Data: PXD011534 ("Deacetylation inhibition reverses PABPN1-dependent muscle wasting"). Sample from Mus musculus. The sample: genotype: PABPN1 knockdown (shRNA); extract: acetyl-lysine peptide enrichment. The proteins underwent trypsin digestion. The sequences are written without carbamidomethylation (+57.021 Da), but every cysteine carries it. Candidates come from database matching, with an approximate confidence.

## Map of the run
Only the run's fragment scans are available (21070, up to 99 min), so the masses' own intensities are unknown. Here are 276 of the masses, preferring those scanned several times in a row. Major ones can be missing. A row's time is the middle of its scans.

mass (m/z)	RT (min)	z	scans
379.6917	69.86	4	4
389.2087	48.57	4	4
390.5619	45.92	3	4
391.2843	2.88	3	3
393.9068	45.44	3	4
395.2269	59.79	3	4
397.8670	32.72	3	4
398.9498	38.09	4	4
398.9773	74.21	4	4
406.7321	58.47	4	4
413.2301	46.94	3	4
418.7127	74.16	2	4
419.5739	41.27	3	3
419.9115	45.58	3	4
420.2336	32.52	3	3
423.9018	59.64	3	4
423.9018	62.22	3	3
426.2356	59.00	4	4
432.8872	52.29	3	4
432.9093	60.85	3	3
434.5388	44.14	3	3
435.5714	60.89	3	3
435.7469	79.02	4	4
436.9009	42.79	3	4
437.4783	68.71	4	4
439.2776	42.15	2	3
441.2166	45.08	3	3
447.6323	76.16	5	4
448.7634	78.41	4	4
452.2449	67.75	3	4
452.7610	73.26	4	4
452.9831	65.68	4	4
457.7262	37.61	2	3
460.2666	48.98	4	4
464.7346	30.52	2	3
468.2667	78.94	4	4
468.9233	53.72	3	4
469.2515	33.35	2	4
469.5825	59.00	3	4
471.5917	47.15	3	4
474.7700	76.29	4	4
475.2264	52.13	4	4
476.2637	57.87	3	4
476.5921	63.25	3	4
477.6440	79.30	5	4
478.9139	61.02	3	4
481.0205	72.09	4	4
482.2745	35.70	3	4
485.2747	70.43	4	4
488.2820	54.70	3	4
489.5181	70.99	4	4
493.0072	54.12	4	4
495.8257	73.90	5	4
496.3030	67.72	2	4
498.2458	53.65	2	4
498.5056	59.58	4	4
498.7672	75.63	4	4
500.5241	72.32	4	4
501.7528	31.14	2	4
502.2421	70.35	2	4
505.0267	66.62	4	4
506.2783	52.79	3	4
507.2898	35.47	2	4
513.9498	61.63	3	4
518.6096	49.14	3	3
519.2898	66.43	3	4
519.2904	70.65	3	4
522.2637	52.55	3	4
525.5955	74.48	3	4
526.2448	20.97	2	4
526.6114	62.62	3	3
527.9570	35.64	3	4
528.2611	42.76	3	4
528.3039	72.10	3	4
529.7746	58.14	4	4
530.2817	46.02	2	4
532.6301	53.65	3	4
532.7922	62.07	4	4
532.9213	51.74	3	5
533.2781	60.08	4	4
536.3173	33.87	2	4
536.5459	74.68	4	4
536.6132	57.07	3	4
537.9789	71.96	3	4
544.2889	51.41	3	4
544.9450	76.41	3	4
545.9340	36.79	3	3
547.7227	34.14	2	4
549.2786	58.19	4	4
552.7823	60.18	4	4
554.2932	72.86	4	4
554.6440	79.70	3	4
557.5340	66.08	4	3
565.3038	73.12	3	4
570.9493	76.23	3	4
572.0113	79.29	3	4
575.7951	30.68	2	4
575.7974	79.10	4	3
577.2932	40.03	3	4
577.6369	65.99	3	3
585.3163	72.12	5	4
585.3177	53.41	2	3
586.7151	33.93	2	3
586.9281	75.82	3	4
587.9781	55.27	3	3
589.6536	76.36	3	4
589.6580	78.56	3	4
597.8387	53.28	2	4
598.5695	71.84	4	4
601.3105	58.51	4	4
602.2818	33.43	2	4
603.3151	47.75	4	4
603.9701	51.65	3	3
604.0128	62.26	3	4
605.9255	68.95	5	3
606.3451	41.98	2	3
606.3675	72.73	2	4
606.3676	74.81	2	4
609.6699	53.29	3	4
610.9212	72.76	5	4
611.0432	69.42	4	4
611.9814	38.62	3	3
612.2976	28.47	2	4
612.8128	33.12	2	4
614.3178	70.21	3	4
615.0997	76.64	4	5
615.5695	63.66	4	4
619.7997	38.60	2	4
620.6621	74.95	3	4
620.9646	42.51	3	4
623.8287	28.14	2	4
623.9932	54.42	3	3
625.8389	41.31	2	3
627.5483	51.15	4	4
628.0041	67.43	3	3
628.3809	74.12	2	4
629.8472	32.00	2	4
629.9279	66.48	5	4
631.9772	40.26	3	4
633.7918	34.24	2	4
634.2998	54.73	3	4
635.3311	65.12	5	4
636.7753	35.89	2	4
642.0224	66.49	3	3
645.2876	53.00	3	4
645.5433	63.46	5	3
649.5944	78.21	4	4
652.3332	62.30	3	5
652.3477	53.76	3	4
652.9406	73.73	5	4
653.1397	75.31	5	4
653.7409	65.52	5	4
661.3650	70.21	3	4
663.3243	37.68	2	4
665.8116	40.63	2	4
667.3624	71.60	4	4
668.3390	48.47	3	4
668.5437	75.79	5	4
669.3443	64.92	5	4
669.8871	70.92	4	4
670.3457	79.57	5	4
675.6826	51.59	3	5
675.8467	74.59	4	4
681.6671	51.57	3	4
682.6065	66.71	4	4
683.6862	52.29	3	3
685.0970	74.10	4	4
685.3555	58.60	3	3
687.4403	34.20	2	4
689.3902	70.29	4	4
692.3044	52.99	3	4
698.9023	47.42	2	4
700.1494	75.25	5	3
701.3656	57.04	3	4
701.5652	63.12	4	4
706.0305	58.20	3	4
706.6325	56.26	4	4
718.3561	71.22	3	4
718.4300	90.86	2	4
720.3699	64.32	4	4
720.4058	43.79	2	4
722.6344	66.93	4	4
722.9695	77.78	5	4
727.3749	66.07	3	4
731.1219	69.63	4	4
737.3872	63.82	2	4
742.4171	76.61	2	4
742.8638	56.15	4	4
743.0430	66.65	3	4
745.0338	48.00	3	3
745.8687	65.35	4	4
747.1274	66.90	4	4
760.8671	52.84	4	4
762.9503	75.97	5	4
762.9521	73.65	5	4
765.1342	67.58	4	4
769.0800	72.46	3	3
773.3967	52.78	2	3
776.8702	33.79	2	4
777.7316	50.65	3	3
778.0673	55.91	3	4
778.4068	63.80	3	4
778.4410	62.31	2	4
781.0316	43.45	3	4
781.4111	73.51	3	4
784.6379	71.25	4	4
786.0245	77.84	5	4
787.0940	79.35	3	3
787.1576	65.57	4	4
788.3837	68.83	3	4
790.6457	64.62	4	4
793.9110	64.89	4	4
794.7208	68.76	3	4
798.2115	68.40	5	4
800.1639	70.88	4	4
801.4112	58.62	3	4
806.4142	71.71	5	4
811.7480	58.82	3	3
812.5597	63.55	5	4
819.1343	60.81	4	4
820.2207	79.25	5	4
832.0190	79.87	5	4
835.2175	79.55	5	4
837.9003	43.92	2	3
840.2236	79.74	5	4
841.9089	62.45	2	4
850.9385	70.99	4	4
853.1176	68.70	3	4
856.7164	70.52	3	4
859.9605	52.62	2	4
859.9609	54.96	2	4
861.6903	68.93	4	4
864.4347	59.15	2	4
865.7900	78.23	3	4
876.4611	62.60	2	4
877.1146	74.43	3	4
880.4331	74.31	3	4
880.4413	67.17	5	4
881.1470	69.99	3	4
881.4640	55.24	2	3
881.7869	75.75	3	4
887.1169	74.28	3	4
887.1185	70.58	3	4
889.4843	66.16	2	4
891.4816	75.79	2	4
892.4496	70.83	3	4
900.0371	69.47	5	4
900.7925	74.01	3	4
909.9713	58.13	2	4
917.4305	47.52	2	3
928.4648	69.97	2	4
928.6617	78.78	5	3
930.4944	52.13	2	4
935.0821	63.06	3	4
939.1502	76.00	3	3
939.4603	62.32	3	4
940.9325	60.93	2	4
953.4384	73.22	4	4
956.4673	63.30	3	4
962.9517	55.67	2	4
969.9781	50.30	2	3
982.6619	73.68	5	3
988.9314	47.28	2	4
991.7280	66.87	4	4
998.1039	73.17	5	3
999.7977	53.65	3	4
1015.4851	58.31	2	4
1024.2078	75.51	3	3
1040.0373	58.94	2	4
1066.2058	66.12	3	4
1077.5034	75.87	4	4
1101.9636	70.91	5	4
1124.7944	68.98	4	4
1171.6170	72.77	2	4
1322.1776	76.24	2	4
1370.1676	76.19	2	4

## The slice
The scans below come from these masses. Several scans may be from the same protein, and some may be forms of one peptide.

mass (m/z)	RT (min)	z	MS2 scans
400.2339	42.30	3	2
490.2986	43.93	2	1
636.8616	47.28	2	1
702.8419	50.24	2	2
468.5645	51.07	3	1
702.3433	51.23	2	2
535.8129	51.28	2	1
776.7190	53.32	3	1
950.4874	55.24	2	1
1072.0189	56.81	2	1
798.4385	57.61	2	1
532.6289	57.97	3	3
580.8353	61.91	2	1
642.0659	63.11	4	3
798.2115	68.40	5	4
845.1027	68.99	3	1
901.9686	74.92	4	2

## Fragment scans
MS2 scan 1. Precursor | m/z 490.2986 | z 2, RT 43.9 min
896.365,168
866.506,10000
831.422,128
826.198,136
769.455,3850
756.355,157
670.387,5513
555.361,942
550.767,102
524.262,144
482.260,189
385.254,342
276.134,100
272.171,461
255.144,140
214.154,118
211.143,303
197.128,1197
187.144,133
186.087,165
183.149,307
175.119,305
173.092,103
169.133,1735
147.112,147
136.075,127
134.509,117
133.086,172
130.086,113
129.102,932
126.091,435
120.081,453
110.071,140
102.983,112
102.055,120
Sequence: IPVDK(ac)LPR
Chance of being right: 0.99
Protein: NAD-dependent protein deacylase sirtuin-5, mitochondrial (Sirt5, Q8K2C6)
Explained peaks:
  175.119 y1
  272.171 y2
  385.254 y3
  555.361 y4
  670.387 y5
  769.455 y6
  866.506 y7
  211.143 b2
  255.144 y2-NH3
  183.149 a2
  169.133 internal PV-CO
  197.128 internal PV
  482.260 internal PVDK(ac)
  126.091 K(ac)-NH3 immonium

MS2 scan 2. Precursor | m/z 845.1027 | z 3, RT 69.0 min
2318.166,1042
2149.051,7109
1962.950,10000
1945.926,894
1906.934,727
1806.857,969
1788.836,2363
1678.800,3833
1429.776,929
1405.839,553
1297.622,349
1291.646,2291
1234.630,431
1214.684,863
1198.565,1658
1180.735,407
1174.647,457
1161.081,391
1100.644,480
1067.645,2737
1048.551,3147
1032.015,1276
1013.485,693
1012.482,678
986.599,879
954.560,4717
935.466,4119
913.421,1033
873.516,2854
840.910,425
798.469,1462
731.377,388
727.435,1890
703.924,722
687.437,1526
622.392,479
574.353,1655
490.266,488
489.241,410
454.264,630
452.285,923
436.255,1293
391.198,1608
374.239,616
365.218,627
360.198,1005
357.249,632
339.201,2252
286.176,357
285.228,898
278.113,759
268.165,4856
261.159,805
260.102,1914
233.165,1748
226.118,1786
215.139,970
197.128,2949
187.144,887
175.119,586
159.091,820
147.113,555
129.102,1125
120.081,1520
Sequence: LTAVSVGVQGSGWGWLGFNKEQGR
Chance of being right: 0.99
Protein: Superoxide dismutase [Mn], mitochondrial (Sod2, P09671)
Explained peaks:
  175.119 y1
  360.198 y3
  489.241 y4
  731.377 y6
  935.466 y8
  1048.551 y9
  1234.630 y10
  1291.646 y11
  1678.800 y15
  1806.857 y16
  1962.950 y18
  2149.051 y20
  215.139 b2
  286.176 b3
  727.435 b8
  1788.836 y16-H2O
  1945.926 y18-NH3
  197.128 b2-H2O
  268.165 b3-H2O
  454.264 b5-H2O
  187.144 a2
  120.081 F immonium
  159.091 W immonium
Likely also present: IFNTNNLWISLGAVK/2 at m/z 845.47, with y1 147.113, b2 261.159, y4 374.239, y6 574.353, y7 687.437, y8 873.516, y9 986.599, y10 1100.644, y11 1214.684, y13 1429.776

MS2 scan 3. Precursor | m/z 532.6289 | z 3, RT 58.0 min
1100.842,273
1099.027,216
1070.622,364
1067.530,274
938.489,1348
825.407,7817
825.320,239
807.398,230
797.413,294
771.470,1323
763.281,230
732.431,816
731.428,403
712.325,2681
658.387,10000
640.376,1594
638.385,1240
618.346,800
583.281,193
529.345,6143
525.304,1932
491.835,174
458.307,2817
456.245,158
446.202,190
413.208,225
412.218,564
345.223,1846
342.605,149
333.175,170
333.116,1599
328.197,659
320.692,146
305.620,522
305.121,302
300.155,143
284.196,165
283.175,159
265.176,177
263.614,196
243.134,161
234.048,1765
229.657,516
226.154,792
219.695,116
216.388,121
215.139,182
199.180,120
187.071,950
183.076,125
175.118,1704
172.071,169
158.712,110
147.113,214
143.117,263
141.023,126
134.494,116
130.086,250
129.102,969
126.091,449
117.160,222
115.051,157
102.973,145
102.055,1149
Sequence: GGGEPKGELLEAIK(ac)R
Chance of being right: 0.99
Protein: Superoxide dismutase [Mn], mitochondrial (Sod2, P09671)
Explained peaks:
  175.118 y1
  345.223 y2
  458.307 y3
  229.657 y3 2+
  529.345 y4
  265.176 y4 2+
  658.387 y5
  771.470 y6
  1070.622 y9
  115.051 b2
  172.071 b3
  583.281 b7
  712.325 b8
  825.407 b9
  413.208 b9 2+
  938.489 b10
  1067.530 b11
  328.197 y2-NH3
  640.376 y5-H2O
  320.692 y5-H2O 2+
  807.398 b9-H2O
  797.413 a9
  187.071 internal GE
  215.139 internal EL-CO
  226.154 internal PK
  243.134 internal EL
  283.175 internal PKG
  284.196 internal IK(ac)
  300.155 internal GEL
  412.218 internal GEPK
  525.304 internal PKGEL
  638.385 internal PKGELL
  102.055 E immonium
  126.091 K(ac)-NH3 immonium
  143.117 K(ac) immonium

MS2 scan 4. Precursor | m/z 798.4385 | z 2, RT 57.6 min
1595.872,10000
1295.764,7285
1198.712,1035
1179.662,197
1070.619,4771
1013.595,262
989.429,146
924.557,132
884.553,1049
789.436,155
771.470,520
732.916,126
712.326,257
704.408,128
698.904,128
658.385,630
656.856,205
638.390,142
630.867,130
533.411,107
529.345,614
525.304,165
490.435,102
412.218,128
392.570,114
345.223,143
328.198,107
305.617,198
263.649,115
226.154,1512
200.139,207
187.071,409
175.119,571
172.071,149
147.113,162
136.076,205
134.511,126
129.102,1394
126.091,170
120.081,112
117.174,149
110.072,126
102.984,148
Same neutral mass as scan 3, in a different charge state and at about the same time. Shared peaks include scan 3's b3, b8, y1, y2, y4, y5, y6 and y9.
Sequence: GGGEPKGELLEAIK(ac)R
Chance of being right: 0.99
Protein: Superoxide dismutase [Mn], mitochondrial (Sod2, P09671)
Explained peaks:
  175.119 y1
  345.223 y2
  529.345 y4
  658.385 y5
  771.470 y6
  884.553 y7
  1013.595 y8
  1070.619 y9
  1198.712 y10
  1295.764 y11
  172.071 b3
  712.326 b8
  328.198 y2-NH3
  789.436 p-H2O 2+
  1595.872 p
  187.071 internal GE
  226.154 internal PK
  412.218 internal GEPK
  525.304 internal PKGEL
  126.091 K(ac)-NH3 immonium

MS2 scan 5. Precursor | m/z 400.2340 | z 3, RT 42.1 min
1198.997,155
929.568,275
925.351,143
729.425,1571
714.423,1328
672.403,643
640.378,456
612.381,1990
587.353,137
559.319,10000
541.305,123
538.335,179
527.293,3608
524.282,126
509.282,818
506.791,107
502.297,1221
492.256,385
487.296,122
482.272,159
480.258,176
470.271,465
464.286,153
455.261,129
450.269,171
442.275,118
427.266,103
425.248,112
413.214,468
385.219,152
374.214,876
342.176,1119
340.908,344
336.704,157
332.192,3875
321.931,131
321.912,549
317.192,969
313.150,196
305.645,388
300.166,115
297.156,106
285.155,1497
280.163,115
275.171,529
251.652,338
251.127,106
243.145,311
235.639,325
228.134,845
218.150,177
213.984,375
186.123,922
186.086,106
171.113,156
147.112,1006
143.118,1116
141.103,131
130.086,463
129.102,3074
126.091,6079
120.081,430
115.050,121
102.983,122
Sequence: AK(ac)RELGQLNK
Chance of being right: 0.90
Protein: Ankyrin repeat domain-containing protein 27 (Ankrd27, Q3UMR0)
Explained peaks:
  147.112 y1
  502.297 y4
  251.652 y4 2+
  559.319 y5
  280.163 y5 2+
  672.403 y6
  336.704 y6 2+
  527.293 b4
  640.378 b5
  129.102 y1-H2O
  130.086 y1-NH3
  243.145 y2-H2O
  470.271 y8-H2O 2+
  509.282 b4-H2O
  612.381 a5
  413.214 internal GQLN
  126.091 K(ac)-NH3 immonium
  143.118 K(ac) immonium

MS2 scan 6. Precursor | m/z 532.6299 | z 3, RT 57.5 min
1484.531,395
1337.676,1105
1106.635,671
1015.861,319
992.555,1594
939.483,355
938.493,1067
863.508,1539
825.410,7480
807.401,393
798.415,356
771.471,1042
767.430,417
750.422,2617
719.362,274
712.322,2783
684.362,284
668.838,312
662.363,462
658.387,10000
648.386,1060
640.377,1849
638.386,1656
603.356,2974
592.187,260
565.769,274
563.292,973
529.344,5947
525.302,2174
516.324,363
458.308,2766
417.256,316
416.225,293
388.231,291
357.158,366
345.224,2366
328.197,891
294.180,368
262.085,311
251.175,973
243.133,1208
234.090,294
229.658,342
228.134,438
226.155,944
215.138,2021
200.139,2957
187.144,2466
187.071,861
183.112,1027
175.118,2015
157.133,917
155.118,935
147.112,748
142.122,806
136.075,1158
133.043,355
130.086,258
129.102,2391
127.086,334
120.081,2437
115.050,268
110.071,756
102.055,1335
The same precursor as scan 3 and at about the same time. The peaks in common include scan 3's b10, y1, y2, y3, y3 2+, y4, y5 and y6.
Sequence: GGGEPKGELLEAIK(ac)R
Chance of being right: 0.99
Protein: Superoxide dismutase [Mn], mitochondrial (Sod2, P09671)
Explained peaks:
  175.118 y1
  345.224 y2
  458.308 y3
  229.658 y3 2+
  529.344 y4
  658.387 y5
  771.471 y6
  648.386 y11 2+
  115.050 b2
  712.322 b8
  825.410 b9
  938.493 b10
  328.197 y2-NH3
  640.377 y5-H2O
  807.401 b9-H2O
  187.071 internal GE
  215.138 internal EL-CO
  226.155 internal PK
  243.133 internal EL
  525.302 internal PKGEL
  638.386 internal PKGELL
  102.055 E immonium

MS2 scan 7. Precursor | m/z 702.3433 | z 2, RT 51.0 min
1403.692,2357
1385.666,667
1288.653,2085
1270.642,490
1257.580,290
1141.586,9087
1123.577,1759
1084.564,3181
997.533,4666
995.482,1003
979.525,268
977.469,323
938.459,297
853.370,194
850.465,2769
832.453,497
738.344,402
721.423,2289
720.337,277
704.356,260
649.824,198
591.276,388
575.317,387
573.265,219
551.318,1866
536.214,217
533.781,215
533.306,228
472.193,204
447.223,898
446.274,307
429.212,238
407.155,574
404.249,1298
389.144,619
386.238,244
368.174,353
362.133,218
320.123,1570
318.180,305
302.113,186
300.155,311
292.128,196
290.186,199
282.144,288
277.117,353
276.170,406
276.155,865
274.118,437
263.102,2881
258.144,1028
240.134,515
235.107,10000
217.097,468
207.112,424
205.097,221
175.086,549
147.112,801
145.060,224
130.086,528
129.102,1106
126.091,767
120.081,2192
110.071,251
Sequence: DFGSFEK(ac)FKEK
Chance of being right: 0.99
Protein: Superoxide dismutase [Mn], mitochondrial (Sod2, P09671)
Explained peaks:
  147.112 y1
  276.155 y2
  404.249 y3
  551.318 y4
  721.423 y5
  850.465 y6
  997.533 y7
  1084.564 y8
  1141.586 y9
  1288.653 y10
  263.102 b2
  320.123 b3
  407.155 b4
  853.370 b7
  1257.580 b10
  129.102 y1-H2O
  130.086 y1-NH3
  258.144 y2-H2O
  386.238 y3-H2O
  533.306 y4-H2O
  832.453 y6-H2O
  979.525 y7-H2O
  533.781 y8-H2O 2+
  1123.577 y9-H2O
  1270.642 y10-H2O
  302.113 b3-H2O
  389.144 b4-H2O
  536.214 b5-H2O
  235.107 a2
  292.128 a3
  145.060 internal GS
  205.097 internal FG
  276.170 internal FK
  277.117 internal FE
  282.144 internal EK(ac)-H2O
  290.186 internal K(ac)F-CO
  300.155 internal EK(ac)
  318.180 internal K(ac)F
  429.212 internal FEK(ac)-H2O
  446.274 internal K(ac)FK
  447.223 internal FEK(ac)
  575.317 internal EK(ac)FK
  120.081 F immonium
  126.091 K(ac)-NH3 immonium

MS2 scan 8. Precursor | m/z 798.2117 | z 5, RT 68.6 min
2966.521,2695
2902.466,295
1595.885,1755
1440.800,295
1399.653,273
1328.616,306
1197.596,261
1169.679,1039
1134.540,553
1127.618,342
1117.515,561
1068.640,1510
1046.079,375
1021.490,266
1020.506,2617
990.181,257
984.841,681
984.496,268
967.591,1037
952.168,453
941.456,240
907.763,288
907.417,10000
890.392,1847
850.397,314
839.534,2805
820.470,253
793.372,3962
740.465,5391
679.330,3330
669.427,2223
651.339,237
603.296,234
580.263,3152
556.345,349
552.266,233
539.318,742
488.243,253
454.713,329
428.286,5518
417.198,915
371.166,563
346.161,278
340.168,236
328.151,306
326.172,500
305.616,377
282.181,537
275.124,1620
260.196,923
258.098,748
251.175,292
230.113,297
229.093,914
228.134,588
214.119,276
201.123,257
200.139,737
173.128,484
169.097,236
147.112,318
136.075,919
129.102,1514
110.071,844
Sequence: HHAAYVNNLNATEEK(ac)YHEALAKGDVTTQVALQPALK
Chance of being right: 0.90
Lower-ranked matches: HHAAYVNNLNATEEKYHEALAK(ac)GDVTTQVALQPALK, 0.10
Protein: Superoxide dismutase [Mn], mitochondrial (Sod2, P09671)
Explained peaks (best match):
  147.112 y1
  260.196 y2
  428.286 y4
  556.345 y5
  669.427 y6
  740.465 y7
  839.534 y8
  967.591 y9
  1068.640 y10
  1169.679 y11
  1440.800 y14
  820.470 y16 2+
  275.124 b2
  346.161 b3
  417.198 b4
  580.263 b5
  679.330 b6
  340.168 b6 2+
  793.372 b7
  907.417 b8
  1020.506 b9
  1134.540 b10
  603.296 b11 2+
  129.102 y1-H2O
  539.318 y5-NH3
  328.151 b3-H2O
  890.392 b8-NH3
  1117.515 b10-NH3
  552.266 a5
  651.339 a6
  169.097 internal PA
  173.128 internal VT-CO
  200.139 internal AK
  201.123 internal VT
  214.119 internal VN
  228.134 internal NL
  229.093 internal NN
  230.113 internal TQ
  282.181 internal PAL
  110.071 H immonium
  136.075 Y immonium

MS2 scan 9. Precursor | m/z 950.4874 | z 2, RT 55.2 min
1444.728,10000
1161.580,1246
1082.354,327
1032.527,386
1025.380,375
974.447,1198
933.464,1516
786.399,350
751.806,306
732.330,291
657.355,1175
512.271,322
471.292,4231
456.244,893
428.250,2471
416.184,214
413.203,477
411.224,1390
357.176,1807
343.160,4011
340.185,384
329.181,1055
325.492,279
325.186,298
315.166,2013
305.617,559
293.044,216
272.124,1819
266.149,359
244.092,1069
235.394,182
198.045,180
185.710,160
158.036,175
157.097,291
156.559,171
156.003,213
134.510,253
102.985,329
Sequence: VGDAIPSVEVFEGEPGK(ac)K
Chance of being right: 0.85
Lower-ranked matches: VGDAIPSVEVFEGEPGKK(ac), 0.10
Protein: Peroxiredoxin-5, mitochondrial (Prdx5, P99029)
Explained peaks (best match):
  471.292 y4
  657.355 y6
  786.399 y7
  933.464 y8
  1032.527 y9
  1161.580 y10
  1444.728 y13
  157.097 b2
  272.124 b3
  343.160 b4
  456.244 b5
  315.166 a4
  428.250 a5
  244.092 internal GDA
  325.186 internal PGK(ac)
  357.176 internal GDAI
  413.203 internal PSVE
  512.271 internal PSVEV

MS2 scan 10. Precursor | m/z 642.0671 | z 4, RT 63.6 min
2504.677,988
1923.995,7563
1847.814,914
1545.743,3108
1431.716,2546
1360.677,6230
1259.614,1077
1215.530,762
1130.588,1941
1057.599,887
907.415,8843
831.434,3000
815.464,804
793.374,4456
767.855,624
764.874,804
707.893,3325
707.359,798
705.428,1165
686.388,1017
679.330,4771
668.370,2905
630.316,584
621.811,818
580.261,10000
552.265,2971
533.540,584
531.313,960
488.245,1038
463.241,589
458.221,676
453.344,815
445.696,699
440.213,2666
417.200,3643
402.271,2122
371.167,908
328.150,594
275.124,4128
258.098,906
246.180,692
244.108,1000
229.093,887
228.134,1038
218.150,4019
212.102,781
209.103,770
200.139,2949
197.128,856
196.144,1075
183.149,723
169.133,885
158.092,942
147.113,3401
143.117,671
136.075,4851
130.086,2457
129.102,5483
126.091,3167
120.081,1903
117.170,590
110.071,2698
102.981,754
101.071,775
Against scan 8, this peptide measures about 1421.78 Da lighter. The peaks in common include that scan's b2, b4, b5, b6, b7, b8 and y1.
Sequence: HHAAYVNNLNATEEK(ac)YHEALAK
Chance of being right: 0.99
Protein: Superoxide dismutase [Mn], mitochondrial (Sod2, P09671)
Explained peaks:
  147.113 y1
  218.150 y2
  402.271 y4
  531.313 y5
  668.370 y6
  831.434 y7
  1130.588 y9
  1259.614 y10
  630.316 y10 2+
  1360.677 y11
  1431.716 y12
  1545.743 y13
  275.124 b2
  417.200 b4
  209.103 b4 2+
  580.261 b5
  679.330 b6
  793.374 b7
  907.415 b8
  129.102 y1-H2O
  130.086 y1-NH3
  200.139 y2-H2O
  707.359 y12-H2O 2+
  764.874 y13-NH3 2+
  328.150 b3-H2O
  445.696 b8-NH3 2+
  552.265 a5
  228.134 internal NL
  229.093 internal NN
  110.071 H immonium
  126.091 K(ac)-NH3 immonium
  136.075 Y immonium
  143.117 K(ac) immonium

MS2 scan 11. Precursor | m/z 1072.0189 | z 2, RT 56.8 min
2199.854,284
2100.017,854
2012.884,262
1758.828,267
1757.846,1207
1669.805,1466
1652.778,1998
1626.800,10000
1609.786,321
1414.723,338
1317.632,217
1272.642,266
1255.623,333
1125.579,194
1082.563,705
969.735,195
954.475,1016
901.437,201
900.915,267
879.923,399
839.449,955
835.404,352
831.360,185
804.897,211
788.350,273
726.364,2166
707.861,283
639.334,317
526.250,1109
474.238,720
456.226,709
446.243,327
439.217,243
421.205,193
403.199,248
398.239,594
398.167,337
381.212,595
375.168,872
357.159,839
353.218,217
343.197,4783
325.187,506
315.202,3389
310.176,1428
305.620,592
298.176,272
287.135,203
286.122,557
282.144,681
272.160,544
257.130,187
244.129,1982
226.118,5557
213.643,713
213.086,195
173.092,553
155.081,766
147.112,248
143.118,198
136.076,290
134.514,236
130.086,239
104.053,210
Sequence: ATAVMPDGQFK(carb)DISLSEYK
Chance of being right: 0.90
Protein: Peroxiredoxin-1 (Prdx1, P35700)
Explained peaks:
  147.112 y1
  310.176 y2
  439.217 y3
  526.250 y4
  639.334 y5
  726.364 y6
  839.449 y7
  954.475 y8
  1125.579 y9
  1272.642 y10
  1669.805 y14
  835.404 y14 2+
  173.092 b2
  244.129 b3
  343.197 b4
  474.238 b5
  130.086 y1-NH3
  421.205 y3-H2O
  1255.623 y10-NH3
  1652.778 y14-NH3
  155.081 b2-H2O
  226.118 b3-H2O
  325.187 b4-H2O
  456.226 b5-H2O
  315.202 a4
  446.243 a5
  213.086 internal PD
  272.160 internal TAV
  287.135 internal K(carb)D
  398.167 internal PDGQ
  403.199 internal TAVM
  104.053 M immonium
  136.076 Y immonium

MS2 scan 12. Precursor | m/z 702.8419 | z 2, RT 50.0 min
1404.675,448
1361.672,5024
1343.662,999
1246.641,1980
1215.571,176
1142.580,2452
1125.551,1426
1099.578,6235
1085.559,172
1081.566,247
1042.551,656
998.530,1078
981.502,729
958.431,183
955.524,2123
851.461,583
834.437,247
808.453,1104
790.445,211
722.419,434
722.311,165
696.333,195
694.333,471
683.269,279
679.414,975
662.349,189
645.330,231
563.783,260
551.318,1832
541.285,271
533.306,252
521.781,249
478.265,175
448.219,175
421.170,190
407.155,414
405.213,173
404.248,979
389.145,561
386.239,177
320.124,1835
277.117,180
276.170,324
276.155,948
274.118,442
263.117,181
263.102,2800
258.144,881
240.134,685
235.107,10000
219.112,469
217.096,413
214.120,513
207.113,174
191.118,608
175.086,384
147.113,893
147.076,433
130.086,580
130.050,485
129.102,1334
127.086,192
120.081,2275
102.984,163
Against scan 7, the neutral mass is about 1.00 Da heavier. Recurring here: that scan's b2, b3, b4, y1, y2, y3 and y4. Shifted by that mass: that scan's y5 to 722.419, y6 to 851.461, y7 to 998.530, y8 to 1085.559, y9 to 1142.580.
Sequence: DFGSFEK(carb)FKEK
Chance of being right: 0.90
Protein: Superoxide dismutase [Mn], mitochondrial (Sod2, P09671)
Explained peaks:
  147.113 y1
  276.155 y2
  404.248 y3
  551.318 y4
  722.419 y5
  851.461 y6
  998.530 y7
  1085.559 y8
  1142.580 y9
  645.330 y10 2+
  263.102 b2
  320.124 b3
  407.155 b4
  683.269 b6
  129.102 y1-H2O
  130.086 y1-NH3
  258.144 y2-H2O
  386.239 y3-H2O
  533.306 y4-H2O
  834.437 y6-NH3
  981.502 y7-NH3
  1125.551 y9-NH3
  389.145 b4-H2O
  235.107 a2
  694.333 p-NH3 2+
  1404.675 p
  276.170 internal FK
  277.117 internal FE
  405.213 internal FKE
  421.170 internal GSFE
  448.219 internal FEK(carb)
  120.081 F immonium

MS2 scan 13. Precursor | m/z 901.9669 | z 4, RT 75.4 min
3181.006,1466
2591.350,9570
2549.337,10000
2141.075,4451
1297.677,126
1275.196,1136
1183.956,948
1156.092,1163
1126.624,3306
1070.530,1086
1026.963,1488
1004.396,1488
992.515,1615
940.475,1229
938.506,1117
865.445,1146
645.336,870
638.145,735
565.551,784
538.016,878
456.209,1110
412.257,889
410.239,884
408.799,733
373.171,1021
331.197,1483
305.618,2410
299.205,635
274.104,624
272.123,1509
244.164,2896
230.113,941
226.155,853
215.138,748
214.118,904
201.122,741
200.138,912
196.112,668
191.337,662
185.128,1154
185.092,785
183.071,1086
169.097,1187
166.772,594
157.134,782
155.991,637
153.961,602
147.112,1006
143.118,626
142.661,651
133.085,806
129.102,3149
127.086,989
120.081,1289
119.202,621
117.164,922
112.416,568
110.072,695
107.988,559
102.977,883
Sequence: GDVTTQVALQPALK(ac)FNGGGHIN(deam)HTIFWTNLSPK
Chance of being right: 0.70
Lower-ranked matches: GDVTTQVALQPALK(ac)FN(deam)GGGHINHTIFWTNLSPK, 0.10; none of these, 0.20
Protein: Superoxide dismutase [Mn], mitochondrial (Sod2, P09671), if the peptide is right
Explained peaks (best match):
  147.112 y1
  244.164 y2
  331.197 y3
  992.515 y8
  940.475 y17 2+
  2141.075 y19
  1156.092 y20 2+
  272.123 b3
  373.171 b4
  129.102 y1-H2O
  226.155 y2-H2O
  456.209 b5-H2O
  410.239 internal ALQP
  412.257 internal QVAL
  110.072 H immonium
  120.081 F immonium
  143.118 K(ac) immonium

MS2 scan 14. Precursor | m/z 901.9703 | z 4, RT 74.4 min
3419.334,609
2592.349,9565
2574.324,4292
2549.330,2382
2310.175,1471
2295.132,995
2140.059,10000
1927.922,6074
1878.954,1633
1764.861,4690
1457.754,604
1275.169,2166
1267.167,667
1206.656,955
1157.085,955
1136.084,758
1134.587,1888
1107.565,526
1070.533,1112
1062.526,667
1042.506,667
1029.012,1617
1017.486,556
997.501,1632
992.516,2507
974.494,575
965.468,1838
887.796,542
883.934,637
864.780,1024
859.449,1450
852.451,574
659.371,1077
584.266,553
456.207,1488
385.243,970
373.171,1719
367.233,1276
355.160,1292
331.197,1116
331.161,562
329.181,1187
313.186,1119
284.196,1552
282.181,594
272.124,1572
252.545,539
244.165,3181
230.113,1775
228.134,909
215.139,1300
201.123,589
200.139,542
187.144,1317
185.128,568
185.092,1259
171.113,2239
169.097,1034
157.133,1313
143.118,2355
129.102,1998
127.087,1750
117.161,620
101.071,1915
Sequence: GDVTTQVALQPALK(ac)FNGGGHINHTIFWTNLSPK picked at isotope +1
Chance of being right: 0.75
Lower-ranked matches: GDVTTQVALQPALK(ac)FN(deam)GGGHINHTIFWTNLSPK, 0.10; none of these, 0.15
Protein: Superoxide dismutase [Mn], mitochondrial (Sod2, P09671)
Explained peaks (best match):
  244.165 y2
  331.197 y3
  659.371 y6
  992.516 y8
  1206.656 y10
  1457.754 y12
  1878.954 y17
  2140.059 y19
  1070.533 y19 2+
  2310.175 y20
  272.124 b3
  373.171 b4
  129.102 y1-H2O
  313.186 y3-H2O
  2574.324 y23-NH3
  355.160 b4-H2O
  456.207 b5-H2O
  584.266 b6-H2O
  282.181 internal PAL
  284.196 internal VAL
  329.181 internal TQV
  331.161 internal TTQ
  101.071 Q immonium
  143.118 K(ac) immonium

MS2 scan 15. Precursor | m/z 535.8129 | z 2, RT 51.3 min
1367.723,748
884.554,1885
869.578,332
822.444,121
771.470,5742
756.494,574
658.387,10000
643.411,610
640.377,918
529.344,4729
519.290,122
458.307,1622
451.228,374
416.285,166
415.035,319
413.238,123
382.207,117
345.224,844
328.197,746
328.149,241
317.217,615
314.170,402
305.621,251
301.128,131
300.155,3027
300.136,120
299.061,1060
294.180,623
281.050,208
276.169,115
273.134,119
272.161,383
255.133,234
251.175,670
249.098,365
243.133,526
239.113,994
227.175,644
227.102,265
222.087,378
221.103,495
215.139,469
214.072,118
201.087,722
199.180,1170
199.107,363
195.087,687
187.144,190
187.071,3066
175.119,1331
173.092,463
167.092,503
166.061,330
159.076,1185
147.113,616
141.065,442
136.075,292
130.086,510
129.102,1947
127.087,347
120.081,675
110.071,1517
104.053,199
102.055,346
Against scan 4, this peptide measures about 525.25 Da lighter. Recurring here: scan 4's y1, y2, y4, y5, y6 and y7. Shifted by that mass: that scan's b8 to 187.071 (b2 here).
Sequence: GELLEAIK(ac)R
Chance of being right: 0.99
Protein: Superoxide dismutase [Mn], mitochondrial (Sod2, P09671)
Explained peaks:
  175.119 y1
  345.224 y2
  458.307 y3
  529.344 y4
  658.387 y5
  771.470 y6
  884.554 y7
  187.071 b2
  300.155 b3
  413.238 b4
  328.197 y2-NH3
  640.377 y5-H2O
  159.076 a2
  272.161 a3
  173.092 internal EA-CO
  199.180 internal LL-CO
  201.087 internal EA
  215.139 internal EL-CO
  227.175 internal LL
  243.133 internal EL
  314.170 internal LEA
  102.055 E immonium

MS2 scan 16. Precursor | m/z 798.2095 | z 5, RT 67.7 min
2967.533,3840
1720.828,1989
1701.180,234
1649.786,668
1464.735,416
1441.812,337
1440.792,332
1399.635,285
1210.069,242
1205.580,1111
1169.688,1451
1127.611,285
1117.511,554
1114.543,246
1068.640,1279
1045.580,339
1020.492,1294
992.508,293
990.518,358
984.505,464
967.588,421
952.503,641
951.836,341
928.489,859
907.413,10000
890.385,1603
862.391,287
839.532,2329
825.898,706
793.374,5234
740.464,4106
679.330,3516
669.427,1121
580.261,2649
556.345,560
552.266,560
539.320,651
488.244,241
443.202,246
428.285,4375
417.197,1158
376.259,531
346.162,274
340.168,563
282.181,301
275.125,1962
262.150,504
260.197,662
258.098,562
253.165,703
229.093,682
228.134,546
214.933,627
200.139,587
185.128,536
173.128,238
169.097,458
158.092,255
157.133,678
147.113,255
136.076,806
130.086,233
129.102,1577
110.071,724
The same precursor as scan 8. Recurring here: scan 8's y5, y6, y7, y8, y9, y10, y11 and y14.
Sequence: HHAAYVNNLNATEEK(ac)YHEALAKGDVTTQVALQPALK
Chance of being right: 0.98
Protein: Superoxide dismutase [Mn], mitochondrial (Sod2, P09671)
Explained peaks:
  147.113 y1
  260.197 y2
  428.285 y4
  556.345 y5
  669.427 y6
  740.464 y7
  839.532 y8
  967.588 y9
  1068.640 y10
  1169.688 y11
  1440.792 y14
  1045.580 y20 2+
  951.836 y26 3+
  2967.533 y27
  275.125 b2
  346.162 b3
  417.197 b4
  580.261 b5
  679.330 b6
  340.168 b6 2+
  793.374 b7
  907.413 b8
  1020.492 b9
  1205.580 b11
  1210.069 b21 2+
  129.102 y1-H2O
  130.086 y1-NH3
  539.320 y5-NH3
  890.385 b8-NH3
  1117.511 b10-NH3
  552.266 a5
  992.508 a9
  157.133 internal AL-CO
  169.097 internal PA
  185.128 internal AL
  200.139 internal AK
  228.134 internal NL
  229.093 internal NN
  282.181 internal PAL
  443.202 internal HAAY
  110.071 H immonium
  136.076 Y immonium

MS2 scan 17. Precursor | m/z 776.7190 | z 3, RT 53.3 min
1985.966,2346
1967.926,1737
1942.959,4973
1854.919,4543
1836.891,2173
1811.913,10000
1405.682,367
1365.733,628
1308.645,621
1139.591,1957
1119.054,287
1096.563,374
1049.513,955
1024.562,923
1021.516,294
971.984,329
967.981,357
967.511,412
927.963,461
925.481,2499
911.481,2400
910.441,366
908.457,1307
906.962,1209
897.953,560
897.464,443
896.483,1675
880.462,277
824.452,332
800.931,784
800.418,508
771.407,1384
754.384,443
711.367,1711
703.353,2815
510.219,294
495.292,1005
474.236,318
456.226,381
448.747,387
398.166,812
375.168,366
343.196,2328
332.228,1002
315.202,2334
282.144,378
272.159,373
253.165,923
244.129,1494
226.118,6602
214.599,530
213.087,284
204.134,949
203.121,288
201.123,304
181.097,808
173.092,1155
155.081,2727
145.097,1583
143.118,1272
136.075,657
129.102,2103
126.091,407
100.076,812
Against scan 11, the neutral mass is about 185.11 Da heavier. The peaks in common include that scan's b2, b3, b4 and b5. Shifted by that mass: scan 11's y1 to 332.228 (y3 here), y2 to 495.292 (y4 here), y4 to 711.367 (y6 here), y5 to 824.452 (y7 here), y6 to 911.481 (y8 here).
Sequence: ATAVMPDGQ(deam)FK(ac)DISLSEYKGK
Chance of being right: 0.90
Protein: Peroxiredoxin-1 (Prdx1, P35700)
Explained peaks:
  204.134 y2
  332.228 y3
  495.292 y4
  711.367 y6
  824.452 y7
  911.481 y8
  1024.562 y9
  1139.591 y10
  1854.919 y16
  927.963 y16 2+
  1985.966 y17
  173.092 b2
  244.129 b3
  343.196 b4
  474.236 b5
  129.102 y1-H2O
  315.202 y3-NH3
  1836.891 y16-H2O
  1967.926 y17-H2O
  155.081 b2-H2O
  226.118 b3-H2O
  456.226 b5-H2O
  145.097 a2
  201.123 internal IS
  213.087 internal PD
  272.159 internal TAV
  126.091 K(ac)-NH3 immonium
  136.075 Y immonium
  143.118 K(ac) immonium

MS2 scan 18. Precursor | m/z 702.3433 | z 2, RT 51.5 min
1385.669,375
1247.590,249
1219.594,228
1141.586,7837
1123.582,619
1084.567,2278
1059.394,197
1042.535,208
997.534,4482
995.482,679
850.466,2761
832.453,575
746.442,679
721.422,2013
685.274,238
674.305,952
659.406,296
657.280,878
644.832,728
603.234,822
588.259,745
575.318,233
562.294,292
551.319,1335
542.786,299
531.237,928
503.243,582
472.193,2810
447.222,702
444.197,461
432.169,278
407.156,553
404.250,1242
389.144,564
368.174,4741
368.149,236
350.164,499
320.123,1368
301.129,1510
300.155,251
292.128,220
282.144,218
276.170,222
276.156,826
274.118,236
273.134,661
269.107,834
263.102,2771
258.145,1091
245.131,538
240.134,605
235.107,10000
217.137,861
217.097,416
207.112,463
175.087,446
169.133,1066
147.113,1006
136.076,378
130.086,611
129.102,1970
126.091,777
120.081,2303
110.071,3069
Same precursor as scan 7 and at about the same time. Recurring here: that scan's y2, y3, y4, y5, y6, y7, y8 and y9.
Sequence: DFGSFEK(ac)FKEK
Chance of being right: 0.99
Protein: Superoxide dismutase [Mn], mitochondrial (Sod2, P09671)
Explained peaks:
  147.113 y1
  276.156 y2
  404.250 y3
  551.319 y4
  721.422 y5
  850.466 y6
  997.534 y7
  1084.567 y8
  542.786 y8 2+
  1141.586 y9
  644.832 y10 2+
  263.102 b2
  320.123 b3
  407.156 b4
  129.102 y1-H2O
  130.086 y1-NH3
  258.145 y2-H2O
  832.453 y6-H2O
  1123.582 y9-H2O
  562.294 y9-H2O 2+
  389.144 b4-H2O
  235.107 a2
  292.128 a3
  276.170 internal FK
  282.144 internal EK(ac)-H2O
  300.155 internal EK(ac)
  447.222 internal FEK(ac)
  575.318 internal EK(ac)FK
  120.081 F immonium
  126.091 K(ac)-NH3 immonium

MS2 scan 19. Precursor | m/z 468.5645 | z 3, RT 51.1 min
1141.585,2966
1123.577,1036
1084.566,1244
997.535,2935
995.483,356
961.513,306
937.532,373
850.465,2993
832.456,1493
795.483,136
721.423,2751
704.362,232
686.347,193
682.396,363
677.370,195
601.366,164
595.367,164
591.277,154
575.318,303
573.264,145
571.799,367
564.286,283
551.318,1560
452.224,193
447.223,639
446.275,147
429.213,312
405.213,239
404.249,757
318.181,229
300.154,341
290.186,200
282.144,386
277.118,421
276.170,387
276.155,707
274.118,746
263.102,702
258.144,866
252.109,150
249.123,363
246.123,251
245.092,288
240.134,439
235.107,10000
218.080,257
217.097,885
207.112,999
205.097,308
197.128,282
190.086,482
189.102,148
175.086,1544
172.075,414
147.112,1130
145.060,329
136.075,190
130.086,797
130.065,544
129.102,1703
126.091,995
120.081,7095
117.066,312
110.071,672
The same neutral mass as scan 7, in a different charge state and at about the same time. The peaks in common include that scan's y2, y3, y4, y5, y6, y7, y8 and y9.
Sequence: DFGSFEK(ac)FKEK
Chance of being right: 0.99
Protein: Superoxide dismutase [Mn], mitochondrial (Sod2, P09671)
Explained peaks:
  147.112 y1
  276.155 y2
  404.249 y3
  551.318 y4
  721.423 y5
  850.465 y6
  997.535 y7
  1084.566 y8
  1141.585 y9
  263.102 b2
  129.102 y1-H2O
  130.086 y1-NH3
  258.144 y2-H2O
  832.456 y6-H2O
  1123.577 y9-H2O
  245.092 b2-H2O
  235.107 a2
  117.066 internal GS-CO
  145.060 internal GS
  205.097 internal FG
  249.123 internal FE-CO
  276.170 internal FK
  277.118 internal FE
  282.144 internal EK(ac)-H2O
  290.186 internal K(ac)F-CO
  300.154 internal EK(ac)
  318.181 internal K(ac)F
  405.213 internal FKE
  429.213 internal FEK(ac)-H2O
  446.275 internal K(ac)FK
  447.223 internal FEK(ac)
  575.318 internal EK(ac)FK
  120.081 F immonium
  126.091 K(ac)-NH3 immonium

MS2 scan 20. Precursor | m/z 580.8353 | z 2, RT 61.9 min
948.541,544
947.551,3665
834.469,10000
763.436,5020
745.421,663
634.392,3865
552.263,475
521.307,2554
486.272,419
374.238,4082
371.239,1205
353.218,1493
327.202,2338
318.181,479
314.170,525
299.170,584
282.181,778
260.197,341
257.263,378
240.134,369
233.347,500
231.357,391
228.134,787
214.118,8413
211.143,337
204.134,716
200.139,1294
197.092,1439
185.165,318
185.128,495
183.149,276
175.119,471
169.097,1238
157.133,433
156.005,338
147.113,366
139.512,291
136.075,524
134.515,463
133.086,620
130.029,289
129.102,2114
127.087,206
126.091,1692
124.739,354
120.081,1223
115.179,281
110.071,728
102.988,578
Sequence: VNLAELFK(ac)GK
Chance of being right: 0.99
Protein: Peroxiredoxin-5, mitochondrial (Prdx5, P99029)
Explained peaks:
  147.113 y1
  204.134 y2
  374.238 y3
  521.307 y4
  634.392 y5
  763.436 y6
  834.469 y7
  947.551 y8
  214.118 b2
  327.202 b3
  129.102 y1-H2O
  745.421 y6-H2O
  197.092 b2-NH3
  157.133 internal LA-CO
  185.128 internal LA
  200.139 internal NL-CO
  228.134 internal NL
  299.170 internal NLA
  314.170 internal LAE
  318.181 internal FK(ac)
  120.081 F immonium
  126.091 K(ac)-NH3 immonium

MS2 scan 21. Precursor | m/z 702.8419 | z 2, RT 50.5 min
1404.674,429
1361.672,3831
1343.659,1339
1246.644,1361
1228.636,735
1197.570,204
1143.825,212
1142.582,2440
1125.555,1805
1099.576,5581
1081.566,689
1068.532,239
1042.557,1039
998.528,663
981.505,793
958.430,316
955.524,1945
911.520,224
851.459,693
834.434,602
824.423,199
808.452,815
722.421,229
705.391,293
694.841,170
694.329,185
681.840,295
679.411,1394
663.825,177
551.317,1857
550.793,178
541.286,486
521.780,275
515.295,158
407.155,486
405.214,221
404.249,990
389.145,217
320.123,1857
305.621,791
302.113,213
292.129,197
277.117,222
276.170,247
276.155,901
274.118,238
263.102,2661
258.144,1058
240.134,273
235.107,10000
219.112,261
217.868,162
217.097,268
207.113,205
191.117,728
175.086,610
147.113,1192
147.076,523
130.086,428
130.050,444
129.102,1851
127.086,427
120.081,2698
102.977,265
The same precursor as scan 12 and at about the same time. Shared peaks include scan 12's y1, y2, y3, y4, y5, y6, y7 and y9.
Sequence: DFGSFEK(carb)FKEK
Chance of being right: 0.90
Protein: Superoxide dismutase [Mn], mitochondrial (Sod2, P09671)
Explained peaks:
  147.113 y1
  276.155 y2
  404.249 y3
  551.317 y4
  722.421 y5
  851.459 y6
  998.528 y7
  1142.582 y9
  263.102 b2
  320.123 b3
  407.155 b4
  129.102 y1-H2O
  130.086 y1-NH3
  258.144 y2-H2O
  705.391 y5-NH3
  834.434 y6-NH3
  981.505 y7-NH3
  1068.532 y8-NH3
  1125.555 y9-NH3
  302.113 b3-H2O
  389.145 b4-H2O
  235.107 a2
  292.129 a3
  694.329 p-NH3 2+
  1404.674 p
  276.170 internal FK
  277.117 internal FE
  405.214 internal FKE
  120.081 F immonium

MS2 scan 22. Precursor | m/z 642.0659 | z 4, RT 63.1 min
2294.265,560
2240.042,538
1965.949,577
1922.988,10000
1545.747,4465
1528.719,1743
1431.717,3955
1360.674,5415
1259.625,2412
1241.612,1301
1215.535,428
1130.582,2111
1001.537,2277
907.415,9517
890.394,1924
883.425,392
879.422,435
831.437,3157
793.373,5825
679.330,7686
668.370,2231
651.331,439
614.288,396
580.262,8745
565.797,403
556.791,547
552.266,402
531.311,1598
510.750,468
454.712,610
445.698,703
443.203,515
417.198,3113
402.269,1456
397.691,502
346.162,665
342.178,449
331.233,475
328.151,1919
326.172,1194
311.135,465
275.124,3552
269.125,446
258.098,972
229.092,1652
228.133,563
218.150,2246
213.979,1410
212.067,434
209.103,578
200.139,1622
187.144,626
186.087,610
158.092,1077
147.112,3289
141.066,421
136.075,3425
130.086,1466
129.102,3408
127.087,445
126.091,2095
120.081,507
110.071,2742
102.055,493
Same precursor as scan 10 and at about the same time. Recurring here: scan 10's y5, y6, y7, y9, y10, y11, y12 and y13.
Sequence: HHAAYVNNLNATEEK(ac)YHEALAK
Chance of being right: 0.99
Protein: Superoxide dismutase [Mn], mitochondrial (Sod2, P09671)
Explained peaks:
  147.112 y1
  218.150 y2
  331.233 y3
  402.269 y4
  531.311 y5
  668.370 y6
  831.437 y7
  1001.537 y8
  1130.582 y9
  565.797 y9 2+
  1259.625 y10
  1360.674 y11
  1431.717 y12
  1545.747 y13
  275.124 b2
  346.162 b3
  417.198 b4
  209.103 b4 2+
  580.262 b5
  679.330 b6
  793.373 b7
  907.415 b8
  510.750 b9 2+
  129.102 y1-H2O
  130.086 y1-NH3
  200.139 y2-H2O
  326.172 y6-NH3 2+
  556.791 y9-H2O 2+
  1241.612 y10-H2O
  1528.719 y13-NH3
  328.151 b3-H2O
  890.394 b8-NH3
  445.698 b8-NH3 2+
  552.266 a5
  651.331 a6
  879.422 a8
  158.092 internal NA-CO
  186.087 internal NA
  228.133 internal NL
  229.092 internal NN
  342.178 internal NNL
  443.203 internal HAAY
  102.055 E immonium
  110.071 H immonium
  126.091 K(ac)-NH3 immonium
  136.075 Y immonium

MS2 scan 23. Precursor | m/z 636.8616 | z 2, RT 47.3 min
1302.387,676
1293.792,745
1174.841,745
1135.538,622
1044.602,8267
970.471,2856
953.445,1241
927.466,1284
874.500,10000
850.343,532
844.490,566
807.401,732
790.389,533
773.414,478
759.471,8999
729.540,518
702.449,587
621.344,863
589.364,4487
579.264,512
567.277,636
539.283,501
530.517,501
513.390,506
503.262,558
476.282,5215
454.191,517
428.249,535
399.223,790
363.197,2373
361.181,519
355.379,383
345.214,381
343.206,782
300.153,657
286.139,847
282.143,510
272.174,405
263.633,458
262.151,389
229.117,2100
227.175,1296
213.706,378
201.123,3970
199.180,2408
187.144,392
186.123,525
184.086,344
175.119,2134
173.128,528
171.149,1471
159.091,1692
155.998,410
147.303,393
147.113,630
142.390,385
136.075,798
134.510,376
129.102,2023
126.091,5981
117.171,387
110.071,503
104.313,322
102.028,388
Sequence: VEK(ac)DGLILTSR
Chance of being right: 0.99
Protein: Parkinson disease protein 7 homolog (Park7, Q99LX0)
Explained peaks:
  175.119 y1
  262.151 y2
  363.197 y3
  476.282 y4
  589.364 y5
  702.449 y6
  759.471 y7
  874.500 y8
  1044.602 y9
  229.117 b2
  399.223 b3
  286.139 b5 2+
  201.123 a2
  199.180 internal LI-CO
  227.175 internal LI
  282.143 internal EK(ac)-H2O
  300.153 internal EK(ac)
  126.091 K(ac)-NH3 immonium

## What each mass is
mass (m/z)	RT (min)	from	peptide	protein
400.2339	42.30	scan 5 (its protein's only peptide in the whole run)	AK(ac)RELGQLNK	Ankrd27 (rests on one peptide)
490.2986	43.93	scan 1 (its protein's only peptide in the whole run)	IPVDK(ac)LPR	Sirt5 (rests on one peptide)
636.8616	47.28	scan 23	VEK(ac)DGLILTSR	Park7
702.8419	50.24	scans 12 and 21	DFGSFEK(carb)FKEK	Sod2
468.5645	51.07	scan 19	DFGSFEK(ac)FKEK	Sod2
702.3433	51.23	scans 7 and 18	DFGSFEK(ac)FKEK	Sod2
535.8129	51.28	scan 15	GELLEAIK(ac)R	Sod2
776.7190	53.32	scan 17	ATAVMPDGQ(deam)FK(ac)DISLSEYKGK	Prdx1
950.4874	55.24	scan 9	VGDAIPSVEVFEGEPGK(ac)K (site uncertain)	Prdx5
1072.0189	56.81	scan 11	ATAVMPDGQFK(carb)DISLSEYK	Prdx1
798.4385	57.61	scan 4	GGGEPKGELLEAIK(ac)R	Sod2
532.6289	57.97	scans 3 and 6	GGGEPKGELLEAIK(ac)R	Sod2
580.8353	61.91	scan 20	VNLAELFK(ac)GK	Prdx5
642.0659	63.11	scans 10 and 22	HHAAYVNNLNATEEK(ac)YHEALAK	Sod2
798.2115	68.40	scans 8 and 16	HHAAYVNNLNATEEK(ac)YHEALAKGDVTTQVALQPALK	Sod2
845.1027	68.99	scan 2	LTAVSVGVQGSGWGWLGFNKEQGR	Sod2
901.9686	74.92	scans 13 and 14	GDVTTQVALQPALK(ac)FNGGGHINHTIFWTNLSPK picked at isotope +1 (uncertain)	Sod2

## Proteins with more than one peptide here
- Scans 2, 3, 4, 6, 7, 8, 10, 12, 14, 15, 16, 18, 19, 21 and 22: 7 peptides of Superoxide dismutase [Mn], mitochondrial (Sod2, P09671). These scans cover residues 54-158 of its 222 residues. Scan 13 may belong here too.
- Scans 9 and 20: 2 peptides of Peroxiredoxin-5, mitochondrial (Prdx5, P99029). These scans cover residues 54-81 of its 210 residues.
- Scans 11 and 17: 2 peptides of Peroxiredoxin-1 (Prdx1, P35700). These scans cover residues 17-37 of its 199 residues.